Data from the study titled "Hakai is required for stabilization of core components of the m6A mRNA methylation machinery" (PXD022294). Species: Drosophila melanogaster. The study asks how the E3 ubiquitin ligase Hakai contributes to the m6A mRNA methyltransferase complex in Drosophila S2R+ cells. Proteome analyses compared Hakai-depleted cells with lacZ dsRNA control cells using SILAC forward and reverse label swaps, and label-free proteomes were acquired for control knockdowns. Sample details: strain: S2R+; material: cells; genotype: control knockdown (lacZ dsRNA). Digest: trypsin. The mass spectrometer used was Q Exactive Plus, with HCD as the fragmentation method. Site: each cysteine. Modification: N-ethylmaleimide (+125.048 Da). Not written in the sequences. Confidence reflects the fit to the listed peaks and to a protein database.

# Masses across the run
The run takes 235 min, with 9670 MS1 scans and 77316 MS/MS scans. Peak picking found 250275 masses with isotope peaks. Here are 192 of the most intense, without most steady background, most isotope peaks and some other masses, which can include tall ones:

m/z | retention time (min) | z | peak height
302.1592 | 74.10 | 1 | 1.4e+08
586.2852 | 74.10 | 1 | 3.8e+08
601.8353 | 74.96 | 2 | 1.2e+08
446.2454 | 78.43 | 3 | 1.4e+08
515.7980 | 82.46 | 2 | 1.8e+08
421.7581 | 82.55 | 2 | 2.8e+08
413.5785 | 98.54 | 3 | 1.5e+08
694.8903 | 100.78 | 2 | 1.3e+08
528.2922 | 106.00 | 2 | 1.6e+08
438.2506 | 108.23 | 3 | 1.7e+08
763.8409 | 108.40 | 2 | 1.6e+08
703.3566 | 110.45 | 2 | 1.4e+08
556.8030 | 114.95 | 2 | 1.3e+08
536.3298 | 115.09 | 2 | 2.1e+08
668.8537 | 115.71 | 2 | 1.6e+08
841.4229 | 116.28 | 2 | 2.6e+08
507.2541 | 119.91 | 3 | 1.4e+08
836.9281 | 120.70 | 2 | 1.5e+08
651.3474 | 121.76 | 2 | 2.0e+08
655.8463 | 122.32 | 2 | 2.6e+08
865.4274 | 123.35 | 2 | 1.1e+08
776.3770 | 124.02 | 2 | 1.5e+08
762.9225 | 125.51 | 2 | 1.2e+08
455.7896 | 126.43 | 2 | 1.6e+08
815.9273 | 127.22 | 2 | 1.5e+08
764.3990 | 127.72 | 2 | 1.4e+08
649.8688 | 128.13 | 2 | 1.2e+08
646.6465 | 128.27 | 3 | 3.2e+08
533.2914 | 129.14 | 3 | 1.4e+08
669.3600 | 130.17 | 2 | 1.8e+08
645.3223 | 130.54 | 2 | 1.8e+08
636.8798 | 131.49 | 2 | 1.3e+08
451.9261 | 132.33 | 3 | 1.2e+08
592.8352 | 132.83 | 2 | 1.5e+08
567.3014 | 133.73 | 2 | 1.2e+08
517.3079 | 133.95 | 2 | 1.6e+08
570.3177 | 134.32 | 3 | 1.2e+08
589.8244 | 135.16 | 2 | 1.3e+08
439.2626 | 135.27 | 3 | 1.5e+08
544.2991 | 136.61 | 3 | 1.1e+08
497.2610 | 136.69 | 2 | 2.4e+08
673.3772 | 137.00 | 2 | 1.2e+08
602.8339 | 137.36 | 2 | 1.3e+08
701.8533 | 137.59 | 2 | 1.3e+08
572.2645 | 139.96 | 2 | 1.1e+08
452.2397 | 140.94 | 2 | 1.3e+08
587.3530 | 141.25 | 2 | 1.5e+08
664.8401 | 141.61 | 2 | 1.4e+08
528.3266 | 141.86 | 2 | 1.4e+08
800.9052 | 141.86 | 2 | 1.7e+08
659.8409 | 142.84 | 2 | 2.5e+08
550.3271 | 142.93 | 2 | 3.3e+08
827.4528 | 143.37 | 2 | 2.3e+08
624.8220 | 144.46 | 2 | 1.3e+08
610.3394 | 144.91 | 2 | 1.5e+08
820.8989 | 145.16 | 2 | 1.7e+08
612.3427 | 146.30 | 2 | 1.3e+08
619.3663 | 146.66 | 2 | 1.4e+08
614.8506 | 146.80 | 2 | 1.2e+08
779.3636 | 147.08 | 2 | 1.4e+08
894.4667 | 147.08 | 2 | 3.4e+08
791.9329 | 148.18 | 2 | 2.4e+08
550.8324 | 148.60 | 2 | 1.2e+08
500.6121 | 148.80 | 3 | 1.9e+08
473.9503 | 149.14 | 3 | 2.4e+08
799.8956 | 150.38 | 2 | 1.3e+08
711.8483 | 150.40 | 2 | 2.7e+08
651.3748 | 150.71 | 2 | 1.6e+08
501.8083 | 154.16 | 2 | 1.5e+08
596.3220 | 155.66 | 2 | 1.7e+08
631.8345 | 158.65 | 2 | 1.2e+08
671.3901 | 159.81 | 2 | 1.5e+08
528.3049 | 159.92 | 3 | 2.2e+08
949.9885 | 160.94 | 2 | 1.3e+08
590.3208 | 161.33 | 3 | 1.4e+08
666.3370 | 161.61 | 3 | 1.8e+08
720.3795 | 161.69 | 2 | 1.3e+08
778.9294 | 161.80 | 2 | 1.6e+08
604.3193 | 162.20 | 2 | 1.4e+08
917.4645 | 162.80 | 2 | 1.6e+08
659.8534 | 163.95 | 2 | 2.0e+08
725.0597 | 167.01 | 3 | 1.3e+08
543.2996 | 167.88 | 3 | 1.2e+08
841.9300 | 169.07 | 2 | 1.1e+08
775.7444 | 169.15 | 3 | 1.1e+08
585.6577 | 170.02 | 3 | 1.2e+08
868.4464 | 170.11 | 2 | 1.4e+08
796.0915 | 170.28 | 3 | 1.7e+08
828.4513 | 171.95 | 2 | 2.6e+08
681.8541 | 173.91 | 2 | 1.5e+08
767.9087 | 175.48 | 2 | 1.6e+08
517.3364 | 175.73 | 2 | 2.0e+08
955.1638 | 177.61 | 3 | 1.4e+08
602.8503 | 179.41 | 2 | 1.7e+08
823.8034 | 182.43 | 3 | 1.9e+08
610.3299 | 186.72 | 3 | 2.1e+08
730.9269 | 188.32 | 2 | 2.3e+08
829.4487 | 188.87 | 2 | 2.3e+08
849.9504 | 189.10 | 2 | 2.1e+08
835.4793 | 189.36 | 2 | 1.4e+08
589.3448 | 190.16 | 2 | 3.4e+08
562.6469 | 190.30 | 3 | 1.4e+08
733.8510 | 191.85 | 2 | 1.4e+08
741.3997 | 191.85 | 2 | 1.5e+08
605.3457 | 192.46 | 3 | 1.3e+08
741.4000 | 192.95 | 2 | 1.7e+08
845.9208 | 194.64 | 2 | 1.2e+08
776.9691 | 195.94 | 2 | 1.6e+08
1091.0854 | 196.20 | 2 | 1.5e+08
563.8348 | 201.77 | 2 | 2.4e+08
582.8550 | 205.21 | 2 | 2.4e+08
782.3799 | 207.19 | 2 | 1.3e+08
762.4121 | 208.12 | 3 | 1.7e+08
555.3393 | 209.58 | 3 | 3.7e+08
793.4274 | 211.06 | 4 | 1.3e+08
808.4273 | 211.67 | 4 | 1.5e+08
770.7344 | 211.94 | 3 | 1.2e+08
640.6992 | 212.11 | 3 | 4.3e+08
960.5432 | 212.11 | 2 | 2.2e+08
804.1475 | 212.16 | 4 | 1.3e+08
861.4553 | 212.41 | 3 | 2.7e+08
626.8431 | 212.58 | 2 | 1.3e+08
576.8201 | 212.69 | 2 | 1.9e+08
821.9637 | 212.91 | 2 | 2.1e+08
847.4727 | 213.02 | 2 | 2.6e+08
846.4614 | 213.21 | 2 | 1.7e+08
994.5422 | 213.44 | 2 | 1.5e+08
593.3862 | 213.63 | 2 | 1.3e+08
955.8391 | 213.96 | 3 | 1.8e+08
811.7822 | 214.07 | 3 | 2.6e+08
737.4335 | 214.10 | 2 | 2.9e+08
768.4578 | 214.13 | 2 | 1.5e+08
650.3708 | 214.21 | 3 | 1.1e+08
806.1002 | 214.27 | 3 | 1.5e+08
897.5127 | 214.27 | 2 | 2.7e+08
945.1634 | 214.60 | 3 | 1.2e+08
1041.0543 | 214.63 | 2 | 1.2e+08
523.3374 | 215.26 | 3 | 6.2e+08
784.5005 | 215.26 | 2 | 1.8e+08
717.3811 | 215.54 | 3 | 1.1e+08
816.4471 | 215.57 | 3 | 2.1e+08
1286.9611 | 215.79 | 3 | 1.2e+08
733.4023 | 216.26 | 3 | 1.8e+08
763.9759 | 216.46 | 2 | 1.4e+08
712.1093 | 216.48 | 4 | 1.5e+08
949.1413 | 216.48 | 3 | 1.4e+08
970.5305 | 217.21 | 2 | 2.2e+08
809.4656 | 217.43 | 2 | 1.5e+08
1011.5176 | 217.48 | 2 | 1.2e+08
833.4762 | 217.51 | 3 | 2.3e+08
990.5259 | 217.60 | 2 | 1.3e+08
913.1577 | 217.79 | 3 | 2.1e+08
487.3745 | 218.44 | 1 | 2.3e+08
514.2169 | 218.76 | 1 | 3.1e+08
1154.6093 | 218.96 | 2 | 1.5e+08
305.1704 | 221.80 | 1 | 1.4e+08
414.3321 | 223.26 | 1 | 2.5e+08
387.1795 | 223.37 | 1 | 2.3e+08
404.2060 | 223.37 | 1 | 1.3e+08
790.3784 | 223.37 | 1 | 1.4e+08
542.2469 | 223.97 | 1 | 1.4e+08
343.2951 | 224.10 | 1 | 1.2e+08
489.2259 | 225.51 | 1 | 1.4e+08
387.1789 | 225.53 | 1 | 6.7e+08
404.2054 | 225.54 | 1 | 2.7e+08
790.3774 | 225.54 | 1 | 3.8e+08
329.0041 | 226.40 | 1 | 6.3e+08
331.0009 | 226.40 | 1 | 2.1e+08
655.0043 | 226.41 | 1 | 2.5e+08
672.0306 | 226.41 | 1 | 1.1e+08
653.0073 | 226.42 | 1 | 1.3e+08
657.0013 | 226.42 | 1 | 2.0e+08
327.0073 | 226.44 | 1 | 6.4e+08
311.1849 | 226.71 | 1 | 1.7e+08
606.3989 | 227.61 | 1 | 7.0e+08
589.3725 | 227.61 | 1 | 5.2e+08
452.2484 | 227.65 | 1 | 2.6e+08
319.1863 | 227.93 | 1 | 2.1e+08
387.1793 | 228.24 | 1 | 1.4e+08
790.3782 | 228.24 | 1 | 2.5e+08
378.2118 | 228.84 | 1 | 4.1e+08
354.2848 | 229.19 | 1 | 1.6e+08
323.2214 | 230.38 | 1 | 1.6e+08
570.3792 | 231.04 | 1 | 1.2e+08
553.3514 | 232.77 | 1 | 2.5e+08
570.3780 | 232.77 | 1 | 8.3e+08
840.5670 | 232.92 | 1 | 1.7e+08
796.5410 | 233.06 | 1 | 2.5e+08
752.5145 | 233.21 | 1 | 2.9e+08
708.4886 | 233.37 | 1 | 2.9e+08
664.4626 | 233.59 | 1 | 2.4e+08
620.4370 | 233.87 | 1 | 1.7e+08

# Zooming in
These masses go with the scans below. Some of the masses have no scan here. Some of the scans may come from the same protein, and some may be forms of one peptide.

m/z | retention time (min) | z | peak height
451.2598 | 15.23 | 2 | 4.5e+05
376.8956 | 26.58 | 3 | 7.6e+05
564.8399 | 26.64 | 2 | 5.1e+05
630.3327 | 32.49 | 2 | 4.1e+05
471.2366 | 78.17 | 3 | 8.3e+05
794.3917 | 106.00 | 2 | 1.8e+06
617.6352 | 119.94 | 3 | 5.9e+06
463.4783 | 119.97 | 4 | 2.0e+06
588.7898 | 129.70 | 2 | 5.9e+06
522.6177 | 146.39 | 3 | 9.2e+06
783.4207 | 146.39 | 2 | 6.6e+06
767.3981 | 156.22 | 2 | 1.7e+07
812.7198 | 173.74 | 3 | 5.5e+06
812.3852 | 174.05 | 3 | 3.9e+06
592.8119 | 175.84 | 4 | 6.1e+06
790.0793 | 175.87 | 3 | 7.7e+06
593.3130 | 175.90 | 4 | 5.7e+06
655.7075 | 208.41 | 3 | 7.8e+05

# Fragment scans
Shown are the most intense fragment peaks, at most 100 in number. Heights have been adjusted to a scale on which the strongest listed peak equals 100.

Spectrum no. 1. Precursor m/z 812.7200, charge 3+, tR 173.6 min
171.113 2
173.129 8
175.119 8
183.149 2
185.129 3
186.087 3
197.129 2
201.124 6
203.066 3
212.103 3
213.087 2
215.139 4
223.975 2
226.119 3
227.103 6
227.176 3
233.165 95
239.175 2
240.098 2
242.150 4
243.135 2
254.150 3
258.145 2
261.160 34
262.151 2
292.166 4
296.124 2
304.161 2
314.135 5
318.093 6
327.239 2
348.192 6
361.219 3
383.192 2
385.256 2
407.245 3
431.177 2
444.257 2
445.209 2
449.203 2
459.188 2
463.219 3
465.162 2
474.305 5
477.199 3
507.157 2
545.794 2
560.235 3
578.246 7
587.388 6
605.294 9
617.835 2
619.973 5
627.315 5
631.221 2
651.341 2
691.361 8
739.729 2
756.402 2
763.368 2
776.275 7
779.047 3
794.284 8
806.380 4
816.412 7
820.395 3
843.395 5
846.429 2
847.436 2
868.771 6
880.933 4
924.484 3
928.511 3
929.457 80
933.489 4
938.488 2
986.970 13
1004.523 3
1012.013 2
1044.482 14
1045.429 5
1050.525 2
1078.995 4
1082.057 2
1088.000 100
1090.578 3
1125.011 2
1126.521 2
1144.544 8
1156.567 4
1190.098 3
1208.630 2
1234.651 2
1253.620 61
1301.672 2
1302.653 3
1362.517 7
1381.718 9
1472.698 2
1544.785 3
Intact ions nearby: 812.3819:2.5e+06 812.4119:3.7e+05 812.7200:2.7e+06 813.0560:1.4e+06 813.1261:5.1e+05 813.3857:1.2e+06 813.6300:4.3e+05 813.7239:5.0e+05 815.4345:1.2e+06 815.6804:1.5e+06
Peak identities: y1 (175.119); y2 (262.151); y3 (361.219); y4 (474.305); y5 (587.388); y7^2 (407.245); y8 (928.511); y9 (1156.567); y10 (1253.620); y10^2 (627.315); y11 (1381.718); y11^2 (691.361); y12 (1544.785); y13^2 (816.412); y14^2 (880.933); y15^2 (929.457); y16^2 (986.970); y17^2 (1044.482); y18^2 (1088.000); y19^2 (1144.544); y19^3 (763.368); b2 (261.160); b3 (348.192); b4 (463.219); b5 (578.246); b4-H2O (445.209); b5-H2O (560.235); b18-NH3^2 (1078.995); a2 (233.165); parent-H2O^3 (806.380); internal LS-CO (173.129); internal LS (201.124); internal SD (203.066); internal DP (213.087); internal EI-CO (215.139); internal PE (227.103); internal II (227.176); internal EI (243.135); internal YK (292.166); internal PES-H2O (296.124); internal PES (314.135); internal SDD (318.093); internal LSDD (431.177); internal PESY (477.199); internal PESYK (605.294)
Sequences that fit:
* FLSDDPESYKPCDPEIIVSR isolated at M+1 | 0.99

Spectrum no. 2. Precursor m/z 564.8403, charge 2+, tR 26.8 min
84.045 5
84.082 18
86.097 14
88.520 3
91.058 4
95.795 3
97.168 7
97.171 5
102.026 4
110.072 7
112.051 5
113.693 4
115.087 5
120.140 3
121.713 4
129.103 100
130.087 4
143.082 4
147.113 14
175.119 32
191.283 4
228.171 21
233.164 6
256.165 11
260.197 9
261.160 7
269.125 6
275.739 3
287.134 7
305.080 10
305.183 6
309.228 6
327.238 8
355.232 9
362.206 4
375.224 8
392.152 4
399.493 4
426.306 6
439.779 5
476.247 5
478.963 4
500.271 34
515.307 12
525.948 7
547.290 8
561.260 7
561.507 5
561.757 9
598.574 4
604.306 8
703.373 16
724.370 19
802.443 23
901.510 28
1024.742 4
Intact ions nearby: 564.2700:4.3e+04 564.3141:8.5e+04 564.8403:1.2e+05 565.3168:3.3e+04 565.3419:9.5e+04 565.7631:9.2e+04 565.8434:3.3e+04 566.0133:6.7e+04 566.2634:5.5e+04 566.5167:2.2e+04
Peak identities: y1 (147.113); y3 (362.206); y4 (476.247); y5 (604.306); y6 (703.373); y7 (802.443); y8 (901.510); y9^2 (515.307); b2 (228.171); b3 (327.238); b4 (426.306); y1-H2O (129.103); y1-NH3 (130.087); b3-H2O (309.228); immonium Q-NH3 (84.045); immonium K-NH3 (84.082)
Sequences that fit:
* VKVVVQNSQK | 0.99

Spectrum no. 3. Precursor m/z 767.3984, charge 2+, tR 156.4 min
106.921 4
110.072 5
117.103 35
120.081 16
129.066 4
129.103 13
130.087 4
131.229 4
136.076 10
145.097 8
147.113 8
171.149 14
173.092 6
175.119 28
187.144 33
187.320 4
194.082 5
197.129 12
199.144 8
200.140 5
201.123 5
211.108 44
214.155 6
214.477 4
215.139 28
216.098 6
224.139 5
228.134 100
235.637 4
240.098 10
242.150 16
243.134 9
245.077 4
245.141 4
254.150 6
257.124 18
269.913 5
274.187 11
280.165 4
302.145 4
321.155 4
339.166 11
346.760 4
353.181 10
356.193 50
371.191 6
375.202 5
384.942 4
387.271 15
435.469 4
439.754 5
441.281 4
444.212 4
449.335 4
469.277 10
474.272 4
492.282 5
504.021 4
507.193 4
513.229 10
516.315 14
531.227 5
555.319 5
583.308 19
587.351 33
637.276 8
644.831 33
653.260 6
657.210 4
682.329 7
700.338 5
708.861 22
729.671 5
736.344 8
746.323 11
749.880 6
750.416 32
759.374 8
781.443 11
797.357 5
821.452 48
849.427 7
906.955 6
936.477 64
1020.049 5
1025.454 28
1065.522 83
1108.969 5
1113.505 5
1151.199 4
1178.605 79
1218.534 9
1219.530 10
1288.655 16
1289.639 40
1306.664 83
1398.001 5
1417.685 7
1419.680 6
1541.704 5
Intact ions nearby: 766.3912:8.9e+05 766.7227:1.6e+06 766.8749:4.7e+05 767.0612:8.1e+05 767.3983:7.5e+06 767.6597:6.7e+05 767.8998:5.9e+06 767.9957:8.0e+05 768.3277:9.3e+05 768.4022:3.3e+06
Peak identities: y1 (175.119); y2 (274.187); y3 (387.271); y4 (516.315); y5 (587.351); y6 (750.416); y7 (821.452); y8 (936.477); y9 (1065.522); y10 (1178.605); y11 (1306.664); b2 (228.134); b3 (356.193); b4 (469.277); y11-H2O (1288.655); y11-NH3 (1289.639); y11-H2O^2 (644.831); y12-NH3 (1417.685); y12-H2O^2 (708.861); b2-NH3 (211.108); b3-NH3 (339.166); a2 (200.140); a4 (441.281); internal QL-CO (214.155); internal LE-CO (215.139); internal QL (242.150); internal LE (243.134); internal ED (245.077); internal QQ (257.124); internal QLE-H2O (353.181); internal QLE (371.191); immonium Y (136.076)
Sequences that fit:
* VQQLEDAYAELVR | 0.99
Further peaks fit a co-eluting peptide: VVPKEEVPPPTVPMDYSWAR (3+, m/z 766.39): b2 (199.144); y5 (682.329); b7 (781.443); y6 (797.357); y8 (1025.454); y12 (1419.680)

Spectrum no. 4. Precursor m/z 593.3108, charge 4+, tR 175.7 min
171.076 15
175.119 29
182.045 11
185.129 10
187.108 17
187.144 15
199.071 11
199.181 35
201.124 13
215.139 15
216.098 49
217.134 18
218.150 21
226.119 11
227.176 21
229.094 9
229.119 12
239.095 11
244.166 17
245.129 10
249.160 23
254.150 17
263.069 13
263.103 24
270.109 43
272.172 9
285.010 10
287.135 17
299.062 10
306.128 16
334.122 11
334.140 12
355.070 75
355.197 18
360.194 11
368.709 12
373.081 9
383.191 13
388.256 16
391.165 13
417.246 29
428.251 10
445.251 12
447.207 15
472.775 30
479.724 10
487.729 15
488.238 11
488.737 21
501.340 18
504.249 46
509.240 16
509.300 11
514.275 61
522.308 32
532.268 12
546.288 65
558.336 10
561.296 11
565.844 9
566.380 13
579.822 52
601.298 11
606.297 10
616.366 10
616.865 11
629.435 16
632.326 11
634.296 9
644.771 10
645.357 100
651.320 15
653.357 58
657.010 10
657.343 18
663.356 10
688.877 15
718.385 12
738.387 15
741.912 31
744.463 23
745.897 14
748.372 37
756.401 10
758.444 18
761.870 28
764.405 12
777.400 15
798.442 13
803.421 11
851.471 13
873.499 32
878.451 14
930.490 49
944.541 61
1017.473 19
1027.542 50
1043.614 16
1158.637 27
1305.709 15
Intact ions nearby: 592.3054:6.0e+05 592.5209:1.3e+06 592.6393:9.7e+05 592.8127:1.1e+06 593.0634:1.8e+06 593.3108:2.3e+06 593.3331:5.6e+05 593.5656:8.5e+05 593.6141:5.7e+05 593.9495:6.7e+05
Peak identities: y2 (218.150); y4 (388.256); y5 (501.340); y6 (629.435); y7 (744.463); y8 (873.499); y9 (944.541); y9^2 (472.775); y10 (1043.614); y10^2 (522.308); y11 (1158.637); y11^2 (579.822); y12 (1305.709); y12^2 (653.357); y13^2 (688.877); y14^2 (745.897); y18^3 (657.010); y20^3 (718.385); y21^3 (756.401); b2 (216.098); b3 (287.135); b6 (651.320); b7 (764.405); b8 (878.451); b10^2 (532.268); b14^2 (748.372); y2-NH3 (201.124); y8-H2O^2 (428.251); b2-NH3 (199.071); b3-NH3 (270.109); b4-NH3 (383.191); b6-NH3 (634.296); b9-NH3^2 (488.238); internal AFD (334.140); b9-NH3^2 13C (488.737); y18^3 13C (657.343)
Sequences that fit:
* TNAIHNLNNAFDVAEDKLGLAK isolated at M+2 | 0.90

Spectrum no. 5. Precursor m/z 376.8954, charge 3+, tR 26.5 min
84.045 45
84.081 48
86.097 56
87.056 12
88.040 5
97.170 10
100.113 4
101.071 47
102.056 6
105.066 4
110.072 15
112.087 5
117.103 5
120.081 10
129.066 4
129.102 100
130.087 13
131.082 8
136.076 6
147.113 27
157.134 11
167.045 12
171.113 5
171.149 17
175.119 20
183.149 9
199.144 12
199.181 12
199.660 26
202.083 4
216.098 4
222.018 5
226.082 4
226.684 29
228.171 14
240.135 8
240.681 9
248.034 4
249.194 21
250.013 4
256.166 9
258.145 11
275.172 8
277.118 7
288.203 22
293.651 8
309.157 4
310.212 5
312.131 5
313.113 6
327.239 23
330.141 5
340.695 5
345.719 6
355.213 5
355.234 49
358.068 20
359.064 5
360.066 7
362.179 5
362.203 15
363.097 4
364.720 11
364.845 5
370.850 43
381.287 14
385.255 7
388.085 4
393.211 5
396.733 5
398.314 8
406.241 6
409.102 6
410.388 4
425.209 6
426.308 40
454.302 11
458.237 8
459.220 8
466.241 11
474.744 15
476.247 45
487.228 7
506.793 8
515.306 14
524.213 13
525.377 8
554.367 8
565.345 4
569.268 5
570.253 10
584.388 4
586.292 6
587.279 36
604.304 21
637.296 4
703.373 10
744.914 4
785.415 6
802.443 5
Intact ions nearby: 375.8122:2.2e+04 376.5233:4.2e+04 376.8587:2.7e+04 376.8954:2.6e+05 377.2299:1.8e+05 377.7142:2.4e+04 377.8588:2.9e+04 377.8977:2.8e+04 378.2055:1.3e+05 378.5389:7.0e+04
The same neutral mass as scan 2, in a different charge state and at about the same time. Shared peaks include scan 2's b4, y1, y3, y4, y5, y6, y7 and y9^2.
Peak identities: y1 (147.113); y2 (275.172); y3 (362.203); y4 (476.247); y5 (604.304); y6 (703.373); y7 (802.443); y9^2 (515.306); b2 (228.171); b3 (327.239); b4 (426.308); b5 (525.377); y1-H2O (129.102); y1-NH3 (130.087); y2-NH3 (258.145); y4-H2O (458.237); y4-NH3 (459.220); y5-H2O (586.292); y5-NH3 (587.279); y5-H2O^2 (293.651); y7-NH3 (785.415); y7-NH3^2 (393.211); y9-NH3^2 (506.793); b3-NH3 (310.212); a4 (398.314); internal QNS-H2O (312.131); internal QNS (330.141); immonium Q-NH3 (84.045); immonium K-NH3 (84.081); immonium N (87.056); immonium Q (101.071)
Sequences that fit:
* VKVVVQNSQK | 0.99

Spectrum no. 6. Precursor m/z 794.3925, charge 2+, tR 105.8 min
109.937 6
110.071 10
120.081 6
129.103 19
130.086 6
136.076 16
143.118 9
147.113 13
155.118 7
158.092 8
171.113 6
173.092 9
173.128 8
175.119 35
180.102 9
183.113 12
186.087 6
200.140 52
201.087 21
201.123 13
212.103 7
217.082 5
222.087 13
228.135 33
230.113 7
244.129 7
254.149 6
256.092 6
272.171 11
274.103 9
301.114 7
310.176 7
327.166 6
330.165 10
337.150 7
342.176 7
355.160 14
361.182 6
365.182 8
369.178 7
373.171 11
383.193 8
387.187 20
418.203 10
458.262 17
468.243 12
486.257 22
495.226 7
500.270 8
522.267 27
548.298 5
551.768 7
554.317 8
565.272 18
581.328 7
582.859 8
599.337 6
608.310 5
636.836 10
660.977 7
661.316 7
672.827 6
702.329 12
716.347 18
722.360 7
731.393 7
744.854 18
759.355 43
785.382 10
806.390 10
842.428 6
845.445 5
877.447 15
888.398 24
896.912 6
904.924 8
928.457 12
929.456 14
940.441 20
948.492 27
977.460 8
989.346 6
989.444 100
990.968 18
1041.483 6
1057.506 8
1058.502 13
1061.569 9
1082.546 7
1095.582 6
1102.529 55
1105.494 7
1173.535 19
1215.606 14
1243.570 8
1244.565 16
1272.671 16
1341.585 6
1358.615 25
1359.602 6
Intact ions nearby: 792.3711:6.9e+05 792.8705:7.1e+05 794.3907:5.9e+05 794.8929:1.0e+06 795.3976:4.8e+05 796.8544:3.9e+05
Peak identities: y1 (175.119); y3 (361.182); y4 (418.203); y5 (565.272); y6 (702.329); y7 (759.355); y8 (888.398); y9 (989.444); y9^2 (495.226); y10 (1102.529); y10^2 (551.768); y11 (1215.606); y11^2 (608.310); y12^2 (672.827); y13^2 (716.347); y14^2 (744.854); b3 (244.129); b4 (373.171); b5 (486.257); b6 (599.337); y1-NH3 (158.092); b4-H2O (355.160); b5-H2O (468.243); b6-H2O (581.328); a2 (129.103); a5 (458.262); parent-H2O^2 (785.382); internal GSE-H2O (256.092); internal GSE (274.103); internal SEL (330.165); internal GSEL (387.187); immonium H (110.071); immonium F (120.081)
Sequences that fit:
* VGSELITEGHFGADR | 0.99

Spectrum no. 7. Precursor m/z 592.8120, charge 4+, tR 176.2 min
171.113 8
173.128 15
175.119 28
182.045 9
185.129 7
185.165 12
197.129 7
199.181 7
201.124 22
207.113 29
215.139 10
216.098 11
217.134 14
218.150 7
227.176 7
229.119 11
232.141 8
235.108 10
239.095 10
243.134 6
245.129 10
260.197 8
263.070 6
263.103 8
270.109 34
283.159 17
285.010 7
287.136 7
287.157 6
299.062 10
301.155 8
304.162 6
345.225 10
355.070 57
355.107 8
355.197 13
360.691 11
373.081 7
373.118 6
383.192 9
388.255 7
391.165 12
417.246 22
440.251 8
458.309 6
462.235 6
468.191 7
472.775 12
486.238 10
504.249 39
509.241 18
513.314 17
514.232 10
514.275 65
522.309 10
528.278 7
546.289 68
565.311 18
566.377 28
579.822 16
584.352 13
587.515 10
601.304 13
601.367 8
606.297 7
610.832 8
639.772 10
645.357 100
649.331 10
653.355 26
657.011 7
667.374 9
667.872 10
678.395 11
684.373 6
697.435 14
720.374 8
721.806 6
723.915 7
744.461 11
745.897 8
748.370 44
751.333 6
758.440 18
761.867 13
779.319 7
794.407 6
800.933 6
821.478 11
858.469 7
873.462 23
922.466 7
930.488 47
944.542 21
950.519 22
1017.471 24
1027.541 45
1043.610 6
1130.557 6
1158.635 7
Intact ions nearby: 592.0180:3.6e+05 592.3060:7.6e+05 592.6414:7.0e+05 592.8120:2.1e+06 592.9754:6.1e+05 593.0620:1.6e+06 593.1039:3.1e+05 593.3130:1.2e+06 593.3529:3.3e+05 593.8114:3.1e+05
Peak identities: y2 (218.150); y4 (388.255); y7 (744.461); y9 (944.542); y9^2 (472.775); y10 (1043.610); y10^2 (522.309); y11 (1158.635); y11^2 (579.822); y12^2 (653.355); y14^2 (745.897); y18^3 (657.011); b2 (216.098); b3 (287.136); b14^2 (748.370); y2-NH3 (201.124); y15-NH3^2 (794.407); b3-NH3 (270.109); b4-NH3 (383.192)
Sequences that fit:
* TNAIHNLNNAFDVAEDKLGLAK | 0.99

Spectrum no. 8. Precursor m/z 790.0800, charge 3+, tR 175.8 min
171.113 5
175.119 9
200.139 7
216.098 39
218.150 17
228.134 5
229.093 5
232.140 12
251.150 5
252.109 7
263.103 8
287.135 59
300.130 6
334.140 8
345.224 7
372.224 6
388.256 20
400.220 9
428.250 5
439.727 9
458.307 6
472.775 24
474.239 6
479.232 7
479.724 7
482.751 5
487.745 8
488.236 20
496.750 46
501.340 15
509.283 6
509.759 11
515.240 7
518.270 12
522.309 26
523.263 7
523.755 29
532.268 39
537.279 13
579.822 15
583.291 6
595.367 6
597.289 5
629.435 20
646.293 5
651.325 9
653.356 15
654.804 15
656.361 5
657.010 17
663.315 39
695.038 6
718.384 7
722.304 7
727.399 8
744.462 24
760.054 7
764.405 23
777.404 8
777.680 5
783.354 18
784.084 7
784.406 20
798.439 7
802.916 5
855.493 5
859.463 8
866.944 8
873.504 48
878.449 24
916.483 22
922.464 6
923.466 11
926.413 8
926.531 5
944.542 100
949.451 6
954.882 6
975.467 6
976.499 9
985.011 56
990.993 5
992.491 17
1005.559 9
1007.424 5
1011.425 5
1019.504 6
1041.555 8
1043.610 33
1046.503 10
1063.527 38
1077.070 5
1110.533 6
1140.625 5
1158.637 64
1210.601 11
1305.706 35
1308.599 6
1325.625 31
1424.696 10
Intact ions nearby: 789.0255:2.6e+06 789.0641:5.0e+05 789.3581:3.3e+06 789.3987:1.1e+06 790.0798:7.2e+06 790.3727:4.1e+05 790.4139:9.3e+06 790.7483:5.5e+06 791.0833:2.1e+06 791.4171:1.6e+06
The same neutral mass as scan 7, in a different charge state and at about the same time. Shared peaks include that scan's y7, y9, y9^2, y10, y10^2, y11, y11^2 and y12^2.
Peak identities: y2 (218.150); y4 (388.256); y5 (501.340); y6 (629.435); y7 (744.462); y8 (873.504); y9 (944.542); y9^2 (472.775); y10 (1043.610); y10^2 (522.309); y11 (1158.637); y11^2 (579.822); y12 (1305.706); y12^2 (653.356); y15^2 (802.916); y16^2 (859.463); y17^2 (916.483); y18^2 (985.011); y19^2 (1041.555); y20^2 (1077.070); y20^3 (718.384); b2 (216.098); b3 (287.135); b4 (400.220); b5 (537.279); b6 (651.325); b7 (764.405); b8 (878.449); b8^2 (439.727); b9 (992.491); b9^2 (496.750); b10 (1063.527); b10^2 (532.268); b11 (1210.601); b12 (1325.625); b12^2 (663.315); b13 (1424.696); b18^2 (990.993); b19^2 (1019.504); y2-H2O (200.139); y8-H2O (855.493); y8-H2O^2 (428.250); y9-H2O (926.531); y11-H2O (1140.625); y18-NH3^2 (976.499); b9-NH3 (975.467); b9-H2O^2 (487.745); b9-NH3^2 (488.236); b10-NH3 (1046.503); b10-H2O^2 (523.263); b10-NH3^2 (523.755); b11-NH3^2 (597.289); b12-NH3 (1308.599); b12-NH3^2 (654.804); a4 (372.224); a5 (509.283); parent-H2O^3 (784.084); parent-NH3^3 (784.406); internal VA (171.113); internal NL (228.134); internal NN (229.093); internal IH (251.150); internal HN (252.109); internal FD (263.103); internal NNA (300.130); internal AFD (334.140)
Sequences that fit:
* TNAIHNLNNAFDVAEDKLGLAK | 0.99

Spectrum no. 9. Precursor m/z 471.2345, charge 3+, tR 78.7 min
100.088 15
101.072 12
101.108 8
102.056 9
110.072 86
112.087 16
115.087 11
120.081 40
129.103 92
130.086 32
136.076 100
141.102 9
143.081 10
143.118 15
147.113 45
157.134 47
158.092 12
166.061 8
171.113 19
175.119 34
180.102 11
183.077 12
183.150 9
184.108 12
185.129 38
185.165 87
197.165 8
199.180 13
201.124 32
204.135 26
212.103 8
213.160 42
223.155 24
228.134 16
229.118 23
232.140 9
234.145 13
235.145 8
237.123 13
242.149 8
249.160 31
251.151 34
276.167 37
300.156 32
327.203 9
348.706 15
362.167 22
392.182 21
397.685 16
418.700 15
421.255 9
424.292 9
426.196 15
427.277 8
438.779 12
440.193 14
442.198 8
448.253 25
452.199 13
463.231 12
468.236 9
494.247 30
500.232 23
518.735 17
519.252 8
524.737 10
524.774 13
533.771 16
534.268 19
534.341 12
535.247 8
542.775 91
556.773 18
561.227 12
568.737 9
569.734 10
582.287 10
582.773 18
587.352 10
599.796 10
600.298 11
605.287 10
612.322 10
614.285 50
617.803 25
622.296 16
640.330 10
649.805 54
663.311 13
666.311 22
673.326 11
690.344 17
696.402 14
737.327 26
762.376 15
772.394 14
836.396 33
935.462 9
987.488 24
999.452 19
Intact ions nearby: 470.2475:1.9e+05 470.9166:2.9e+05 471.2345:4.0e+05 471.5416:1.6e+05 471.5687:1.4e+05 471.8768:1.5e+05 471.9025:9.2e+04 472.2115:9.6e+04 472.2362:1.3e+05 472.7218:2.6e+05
Peak identities: y1 (147.113); y2 (204.135); y5 (622.296); y6 (737.327); y7 (836.396); y7^2 (418.700); y8 (999.452); y8^2 (500.232); y9^2 (556.773); y10^2 (614.285); y11^2 (649.805); b2 (185.129); b3 (300.156); y1-H2O (129.103); y1-NH3 (130.086); y6-CH4SO (673.326); y8-CH4SO (935.462); y8-CH4SO^2 (468.236); y9-CH4SO^2 (524.774); y10-CH4SO^2 (582.287); y10-H2O^2 (605.287); y11-CH4SO^2 (617.803); b7-H2O (772.394); a2 (157.134); internal DLY (392.182); immonium K (101.108); immonium R-NH3 (112.087); immonium Y (136.076)
Sequences that fit:
* IADLYVDM[Oxidation]RDGK | 0.99

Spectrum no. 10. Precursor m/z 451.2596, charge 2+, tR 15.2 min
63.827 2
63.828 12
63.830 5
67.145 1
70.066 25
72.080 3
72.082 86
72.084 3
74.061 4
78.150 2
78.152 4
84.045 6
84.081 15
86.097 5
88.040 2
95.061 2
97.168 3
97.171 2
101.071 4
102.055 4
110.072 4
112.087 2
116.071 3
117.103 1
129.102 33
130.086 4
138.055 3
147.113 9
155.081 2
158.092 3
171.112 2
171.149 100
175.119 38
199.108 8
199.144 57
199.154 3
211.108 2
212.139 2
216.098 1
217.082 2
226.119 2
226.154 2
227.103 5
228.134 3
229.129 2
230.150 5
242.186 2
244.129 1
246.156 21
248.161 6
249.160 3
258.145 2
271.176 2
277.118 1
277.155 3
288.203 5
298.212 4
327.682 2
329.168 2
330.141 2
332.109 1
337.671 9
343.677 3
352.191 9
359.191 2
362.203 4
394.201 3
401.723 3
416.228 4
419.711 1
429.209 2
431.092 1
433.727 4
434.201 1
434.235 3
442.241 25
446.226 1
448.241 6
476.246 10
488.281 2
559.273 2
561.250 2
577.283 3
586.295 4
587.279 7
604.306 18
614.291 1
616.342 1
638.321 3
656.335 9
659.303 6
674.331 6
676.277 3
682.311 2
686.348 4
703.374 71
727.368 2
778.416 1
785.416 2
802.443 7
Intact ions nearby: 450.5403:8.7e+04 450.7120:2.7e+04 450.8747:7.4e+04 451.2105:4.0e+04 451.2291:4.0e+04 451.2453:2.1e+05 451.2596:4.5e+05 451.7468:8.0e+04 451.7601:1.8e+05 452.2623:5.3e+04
Compared with scan 5, the neutral mass is about 227.16 Da lighter. Shared peaks include that scan's y1, y3, y4, y5, y6 and y7. Shifted by that mass, divided by the ion's charge: scan 5's b4 to 199.144 (b2 here), b5 to 298.212 (b3 here), y9^2 to 401.723 (y7^2 here).
Peak identities: y1 (147.113); y3 (362.203); y4 (476.246); y5 (604.306); y6 (703.374); y6^2 (352.191); y7 (802.443); y7^2 (401.723); b2 (199.144); b3 (298.212); y1-H2O (129.102); y1-NH3 (130.086); y2-NH3 (258.145); y5-H2O (586.295); y5-NH3 (587.279); y6-NH3 (686.348); y6-NH3^2 (343.677); y7-NH3 (785.416); a2 (171.149); internal SQ (216.098); internal VQ (228.134); internal QNS (330.141); internal VQNS (429.209); immonium V (72.082); immonium Q-NH3 (84.045); immonium K-NH3 (84.081); immonium Q (101.071)
Sequences that fit:
* VVVQNSQK | 0.99

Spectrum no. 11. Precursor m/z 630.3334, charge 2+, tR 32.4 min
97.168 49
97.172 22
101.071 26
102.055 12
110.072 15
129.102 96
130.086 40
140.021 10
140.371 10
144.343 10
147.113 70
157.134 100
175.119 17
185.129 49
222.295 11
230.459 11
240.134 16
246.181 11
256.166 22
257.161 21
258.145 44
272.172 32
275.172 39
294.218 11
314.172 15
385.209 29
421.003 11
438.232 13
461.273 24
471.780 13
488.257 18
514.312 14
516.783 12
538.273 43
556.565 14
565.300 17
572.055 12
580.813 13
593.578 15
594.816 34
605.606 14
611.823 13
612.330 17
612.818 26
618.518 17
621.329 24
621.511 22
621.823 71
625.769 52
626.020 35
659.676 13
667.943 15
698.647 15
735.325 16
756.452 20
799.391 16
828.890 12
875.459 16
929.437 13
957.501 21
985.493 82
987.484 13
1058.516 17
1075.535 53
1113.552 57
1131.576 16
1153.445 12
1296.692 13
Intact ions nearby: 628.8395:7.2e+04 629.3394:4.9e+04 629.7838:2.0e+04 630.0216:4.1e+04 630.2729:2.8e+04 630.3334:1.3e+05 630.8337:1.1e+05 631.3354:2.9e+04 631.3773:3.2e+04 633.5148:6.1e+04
Peak identities: y1 (147.113); y2 (275.172); y4 (461.273); y7 (875.459); y7^2 (438.232); y9 (1075.535); y9^2 (538.273); y10^2 (594.816); b2 (185.129); b3 (256.166); b4 (385.209); b7 (799.391); b9 (985.493); b10 (1113.552); y1-H2O (129.102); y1-NH3 (130.086); y2-H2O (257.161); y2-NH3 (258.145); y8-NH3 (987.484); y9-NH3 (1058.516); a2 (157.134); a9 (957.501); parent-H2O^2 (621.329); parent-NH3^2 (621.823); internal LAE (314.172); immonium Q (101.071); immonium E (102.055)
Sequences that fit:
* ALAEERESVQK | 0.99

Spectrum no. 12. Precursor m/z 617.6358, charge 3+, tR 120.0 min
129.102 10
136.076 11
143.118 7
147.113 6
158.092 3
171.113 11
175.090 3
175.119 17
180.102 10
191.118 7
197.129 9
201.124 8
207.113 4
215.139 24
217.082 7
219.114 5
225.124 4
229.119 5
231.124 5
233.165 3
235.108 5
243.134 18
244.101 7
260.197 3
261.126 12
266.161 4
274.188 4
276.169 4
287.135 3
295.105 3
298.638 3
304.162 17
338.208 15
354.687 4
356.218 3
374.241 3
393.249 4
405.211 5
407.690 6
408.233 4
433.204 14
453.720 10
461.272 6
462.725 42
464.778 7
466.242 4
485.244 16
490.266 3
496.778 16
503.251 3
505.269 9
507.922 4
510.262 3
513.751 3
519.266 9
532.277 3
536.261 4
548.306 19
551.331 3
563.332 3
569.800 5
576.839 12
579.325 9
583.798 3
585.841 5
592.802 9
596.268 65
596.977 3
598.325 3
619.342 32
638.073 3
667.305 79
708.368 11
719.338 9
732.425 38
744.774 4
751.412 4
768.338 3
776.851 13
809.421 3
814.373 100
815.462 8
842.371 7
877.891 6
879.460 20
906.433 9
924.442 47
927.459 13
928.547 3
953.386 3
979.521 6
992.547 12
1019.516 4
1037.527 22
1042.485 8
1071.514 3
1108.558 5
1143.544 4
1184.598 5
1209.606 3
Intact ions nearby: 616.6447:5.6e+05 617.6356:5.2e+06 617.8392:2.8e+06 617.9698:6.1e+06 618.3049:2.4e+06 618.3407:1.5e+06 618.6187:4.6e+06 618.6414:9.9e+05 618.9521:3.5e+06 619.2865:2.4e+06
Peak identities: y1 (175.119); y2 (304.162); y3 (433.204); y4 (596.268); y4^2 (298.638); y5 (667.305); y6 (814.373); y6^2 (407.690); y7 (927.459); y8 (1042.485); b2 (266.161); b4 (466.242); b5 (579.325); b6 (708.368); b6^2 (354.687); b7 (809.421); b7^2 (405.211); b8 (924.442); b8^2 (462.725); b9 (1037.527); b9^2 (519.266); b10 (1184.598); b10^2 (592.802); y1-NH3 (158.092); y2-NH3 (287.135); b8-H2O (906.433); b8-H2O^2 (453.720); b9-H2O (1019.516); b9-H2O^2 (510.262); b10-H2O^2 (583.798); a5 (551.331); internal FA-CO (191.118); internal DI-CO (201.124); internal AY-CO (207.113); internal IE-CO (215.139); internal TD (217.082); internal FA (219.114); internal IE-H2O (225.124); internal DI (229.119); internal AY (235.108); internal IE (243.134); immonium Y (136.076)
Sequences that fit:
* KHEAIETDIFAYEER | 0.99
Further peaks fit a co-eluting peptide: VAMDCTEVEEGYKVR (3+, m/z 618.62): b2 (171.113); y2 (274.188); y6 (751.412); y8 (979.521); y9 (1108.558); y10 (1209.606)

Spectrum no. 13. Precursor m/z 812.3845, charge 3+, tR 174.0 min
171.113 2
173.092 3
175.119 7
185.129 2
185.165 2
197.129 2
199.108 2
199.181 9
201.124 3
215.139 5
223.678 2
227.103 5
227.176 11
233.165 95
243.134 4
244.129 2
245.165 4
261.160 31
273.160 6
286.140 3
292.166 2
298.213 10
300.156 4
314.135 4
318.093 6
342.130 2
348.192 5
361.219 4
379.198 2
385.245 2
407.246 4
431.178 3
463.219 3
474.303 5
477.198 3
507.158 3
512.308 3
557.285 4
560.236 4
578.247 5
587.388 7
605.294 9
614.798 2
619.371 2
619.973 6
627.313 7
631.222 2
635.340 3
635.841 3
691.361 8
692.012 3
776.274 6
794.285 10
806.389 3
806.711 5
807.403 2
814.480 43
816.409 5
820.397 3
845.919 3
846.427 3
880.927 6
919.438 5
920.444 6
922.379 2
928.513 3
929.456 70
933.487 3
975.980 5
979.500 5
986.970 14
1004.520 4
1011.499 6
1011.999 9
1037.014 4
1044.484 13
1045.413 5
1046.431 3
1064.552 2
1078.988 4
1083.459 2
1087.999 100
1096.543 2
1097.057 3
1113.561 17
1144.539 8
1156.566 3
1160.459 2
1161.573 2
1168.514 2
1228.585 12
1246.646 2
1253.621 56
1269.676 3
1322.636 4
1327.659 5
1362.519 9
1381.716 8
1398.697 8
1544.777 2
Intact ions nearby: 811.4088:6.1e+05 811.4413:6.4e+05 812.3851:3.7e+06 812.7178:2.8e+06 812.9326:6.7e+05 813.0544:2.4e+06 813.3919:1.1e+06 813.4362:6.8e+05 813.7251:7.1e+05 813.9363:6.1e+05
Peak identities: y1 (175.119); y3 (361.219); y4 (474.303); y5 (587.388); y7^2 (407.246); y8 (928.513); y9 (1156.566); y10 (1253.621); y10^2 (627.313); y11 (1381.716); y11^2 (691.361); y12 (1544.777); y13^2 (816.409); y14^2 (880.927); y15^2 (929.456); y16^2 (986.970); y17^2 (1044.484); y18^2 (1087.999); y19^2 (1144.539); b2 (261.160); b3 (348.192); b4 (463.219); b5 (578.247); y13-H2O^2 (807.403); y15-H2O^2 (920.444); b5-H2O (560.236); b18-NH3^2 (1078.988); a2 (233.165); parent-H2O^3 (806.389); parent-NH3^3 (806.711); internal PE-CO (199.108); internal II-CO (199.181); internal LS (201.124); internal EI-CO (215.139); internal PE (227.103); internal II (227.176); internal EI (243.134); internal YK (292.166); internal PES (314.135); internal SDD (318.093); internal DPE (342.130); internal SYK (379.198); internal LSDD (431.178); internal PESY (477.198); internal PESYK (605.294)
Sequences that fit:
* FLSDDPESYKPCDPEIIVSR | 0.99

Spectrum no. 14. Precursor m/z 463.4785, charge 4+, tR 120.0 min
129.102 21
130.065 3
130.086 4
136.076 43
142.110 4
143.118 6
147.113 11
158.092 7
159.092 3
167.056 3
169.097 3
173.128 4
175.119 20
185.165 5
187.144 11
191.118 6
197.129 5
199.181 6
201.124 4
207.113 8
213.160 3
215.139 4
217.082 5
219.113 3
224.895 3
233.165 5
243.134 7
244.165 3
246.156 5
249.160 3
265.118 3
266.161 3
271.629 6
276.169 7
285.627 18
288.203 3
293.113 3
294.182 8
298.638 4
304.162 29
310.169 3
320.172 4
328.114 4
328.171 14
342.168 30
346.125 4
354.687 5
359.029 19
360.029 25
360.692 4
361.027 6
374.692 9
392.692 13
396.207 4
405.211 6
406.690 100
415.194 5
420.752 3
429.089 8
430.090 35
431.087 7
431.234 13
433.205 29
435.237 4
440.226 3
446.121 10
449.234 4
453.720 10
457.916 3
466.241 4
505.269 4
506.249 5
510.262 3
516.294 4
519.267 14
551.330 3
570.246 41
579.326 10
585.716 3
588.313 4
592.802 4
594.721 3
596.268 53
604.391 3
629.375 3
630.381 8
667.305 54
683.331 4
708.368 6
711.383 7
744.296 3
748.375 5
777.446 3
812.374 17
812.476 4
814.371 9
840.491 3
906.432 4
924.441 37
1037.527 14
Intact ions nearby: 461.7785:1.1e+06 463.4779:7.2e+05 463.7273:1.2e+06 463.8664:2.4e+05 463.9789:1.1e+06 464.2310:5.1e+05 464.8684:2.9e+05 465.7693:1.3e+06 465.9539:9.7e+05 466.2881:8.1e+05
The same neutral mass as scan 12, in a different charge state and at about the same time. Recurring here: that scan's b10^2, y1, y2, y3, y4, y4^2, y5 and y6.
Peak identities: y1 (175.119); y2 (304.162); y3 (433.205); y4 (596.268); y4^2 (298.638); y5 (667.305); y6 (814.371); b2 (266.161); b4 (466.241); b5 (579.326); b6 (708.368); b6^2 (354.687); b7^2 (405.211); b8 (924.441); b9 (1037.527); b9^2 (519.267); b10^2 (592.802); y1-NH3 (158.092); y3-H2O (415.194); b7-H2O^2 (396.207); b8-H2O (906.432); b8-H2O^2 (453.720); b9-H2O^2 (510.262); a5 (551.330); internal ETD-H2O (328.114); internal ETD (346.125); immonium Y (136.076)
Sequences that fit:
* KHEAIETDIFAYEER | 0.99

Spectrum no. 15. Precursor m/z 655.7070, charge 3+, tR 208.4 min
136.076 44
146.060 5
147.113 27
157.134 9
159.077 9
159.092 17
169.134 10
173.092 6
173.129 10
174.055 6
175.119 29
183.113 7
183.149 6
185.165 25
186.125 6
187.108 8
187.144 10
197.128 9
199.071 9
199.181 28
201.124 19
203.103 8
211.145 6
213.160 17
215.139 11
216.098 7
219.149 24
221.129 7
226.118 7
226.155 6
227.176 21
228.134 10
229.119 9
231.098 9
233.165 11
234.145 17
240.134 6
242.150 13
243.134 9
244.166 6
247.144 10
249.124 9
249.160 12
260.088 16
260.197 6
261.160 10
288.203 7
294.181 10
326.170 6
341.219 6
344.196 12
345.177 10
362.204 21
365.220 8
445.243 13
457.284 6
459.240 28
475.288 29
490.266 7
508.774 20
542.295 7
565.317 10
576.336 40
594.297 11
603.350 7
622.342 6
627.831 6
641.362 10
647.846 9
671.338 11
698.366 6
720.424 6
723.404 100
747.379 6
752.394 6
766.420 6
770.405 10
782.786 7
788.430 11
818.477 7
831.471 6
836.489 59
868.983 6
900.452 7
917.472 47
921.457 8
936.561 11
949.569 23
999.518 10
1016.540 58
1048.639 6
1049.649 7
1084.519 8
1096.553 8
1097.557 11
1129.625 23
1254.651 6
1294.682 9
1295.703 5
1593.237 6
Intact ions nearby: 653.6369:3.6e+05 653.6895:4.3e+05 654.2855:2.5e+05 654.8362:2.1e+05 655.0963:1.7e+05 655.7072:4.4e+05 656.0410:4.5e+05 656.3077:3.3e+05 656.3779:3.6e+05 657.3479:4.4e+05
Peak identities: y1 (147.113); y2 (234.145); y3 (362.204); y4 (475.288); y5 (576.336); y6 (723.404); y7 (836.489); y8 (949.569); y9 (1048.639); b2 (247.144); b7 (788.430); b8 (917.472); b8^2 (459.240); b9 (1016.540); b9^2 (508.774); b10 (1129.625); b10^2 (565.317); y3-H2O (344.196); y3-NH3 (345.177); y3-NH3^2 (173.092); y7-H2O (818.477); b8-NH3 (900.452); b9-NH3 (999.518); a2 (219.149); internal VL-CO (185.165); internal KG (186.125); internal TL-CO (187.144); internal TL-H2O (197.128); internal LL-CO (199.181); internal VE-CO (201.124); internal VL (213.160); internal TL (215.139); internal QS (216.098); internal FT-CO (221.129); internal LL (227.176); internal NL (228.134); internal VE (229.119); internal LF-CO (233.165); internal LQ (242.150); internal LE (243.134); internal FT (249.124); internal LF (261.160); internal FTLQ (490.266); y9 13C (1049.649)
Sequences that fit:
* FVEKGNLEVLLFTLQSK | 0.99

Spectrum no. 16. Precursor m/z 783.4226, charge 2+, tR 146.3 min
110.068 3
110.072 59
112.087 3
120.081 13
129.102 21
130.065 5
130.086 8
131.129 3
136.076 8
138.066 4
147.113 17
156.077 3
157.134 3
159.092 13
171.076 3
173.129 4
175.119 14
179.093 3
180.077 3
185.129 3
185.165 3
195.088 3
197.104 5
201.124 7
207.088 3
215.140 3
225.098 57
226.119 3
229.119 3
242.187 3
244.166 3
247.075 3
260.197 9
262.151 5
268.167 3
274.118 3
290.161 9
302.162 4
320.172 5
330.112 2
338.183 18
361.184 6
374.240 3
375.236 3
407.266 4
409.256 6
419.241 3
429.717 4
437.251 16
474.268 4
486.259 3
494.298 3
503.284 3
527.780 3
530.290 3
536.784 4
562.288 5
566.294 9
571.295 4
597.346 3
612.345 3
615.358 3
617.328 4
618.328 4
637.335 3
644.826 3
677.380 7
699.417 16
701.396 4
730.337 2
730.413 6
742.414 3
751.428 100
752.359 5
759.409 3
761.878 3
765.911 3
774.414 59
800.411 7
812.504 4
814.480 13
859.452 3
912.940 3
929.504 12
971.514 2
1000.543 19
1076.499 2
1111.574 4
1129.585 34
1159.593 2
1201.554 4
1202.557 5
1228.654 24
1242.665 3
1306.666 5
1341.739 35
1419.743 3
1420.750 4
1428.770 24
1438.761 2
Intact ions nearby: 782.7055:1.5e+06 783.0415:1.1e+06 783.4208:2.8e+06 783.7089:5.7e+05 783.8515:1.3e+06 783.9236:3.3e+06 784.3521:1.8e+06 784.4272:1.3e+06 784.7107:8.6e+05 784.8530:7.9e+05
Peak identities: y1 (175.119); y3 (361.184); y4 (474.268); y6 (701.396); y7 (814.480); y8 (929.504); y9 (1000.543); y10 (1129.585); y11 (1228.654); y12 (1341.739); y13 (1428.770); b2 (225.098); b3 (338.183); b4 (437.251); b5 (566.294); b6 (637.335); b7 (752.359); y10-H2O (1111.574); b2-H2O (207.088); b3-H2O (320.172); b4-H2O (419.241); a2 (197.104); a4 (409.256); parent-H2O^2 (774.414); internal SL-CO (173.129); internal SL (201.124); internal VE (229.119); immonium H (110.072); immonium R-NH3 (112.087)
Sequences that fit:
* HSLVEADINILGER | 0.90

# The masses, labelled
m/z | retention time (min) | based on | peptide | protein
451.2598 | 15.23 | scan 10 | VVVQNSQK | beta-Spec
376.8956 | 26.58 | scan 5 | VKVVVQNSQK | beta-Spec
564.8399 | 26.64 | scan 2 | VKVVVQNSQK | beta-Spec
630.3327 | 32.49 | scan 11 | ALAEERESVQK | beta-Spec
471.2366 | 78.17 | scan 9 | IADLYVDM[Oxidation]RDGK | beta-Spec
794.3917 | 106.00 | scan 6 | VGSELITEGHFGADR | beta-Spec
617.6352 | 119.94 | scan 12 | KHEAIETDIFAYEER | beta-Spec
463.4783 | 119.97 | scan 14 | KHEAIETDIFAYEER | beta-Spec
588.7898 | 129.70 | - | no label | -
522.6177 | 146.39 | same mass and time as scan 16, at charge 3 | HSLVEADINILGER | beta-Spec
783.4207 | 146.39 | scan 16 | HSLVEADINILGER | beta-Spec
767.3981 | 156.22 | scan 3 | VQQLEDAYAELVR | beta-Spec
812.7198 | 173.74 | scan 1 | FLSDDPESYKPCDPEIIVSR isolated at M+1 | beta-Spec
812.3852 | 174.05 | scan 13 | FLSDDPESYKPCDPEIIVSR | beta-Spec
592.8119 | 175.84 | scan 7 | TNAIHNLNNAFDVAEDKLGLAK | beta-Spec
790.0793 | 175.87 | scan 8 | TNAIHNLNNAFDVAEDKLGLAK | beta-Spec
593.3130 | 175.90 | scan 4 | TNAIHNLNNAFDVAEDKLGLAK isolated at M+2 | beta-Spec
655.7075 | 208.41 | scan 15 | FVEKGNLEVLLFTLQSK | beta-Spec

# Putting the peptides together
- Scans 1, 2, 3, 4, 5, 6, 7, 8, 9, 10, 11, 12, 13, 14, 15 and 16: 11 peptides of Spectrin beta chain (beta-Spec, Q00963). These scans cover residues 43-53, 71-82, 224-245, 352-368, 459-473, 566-622 and 697-711 of its 2291 residues.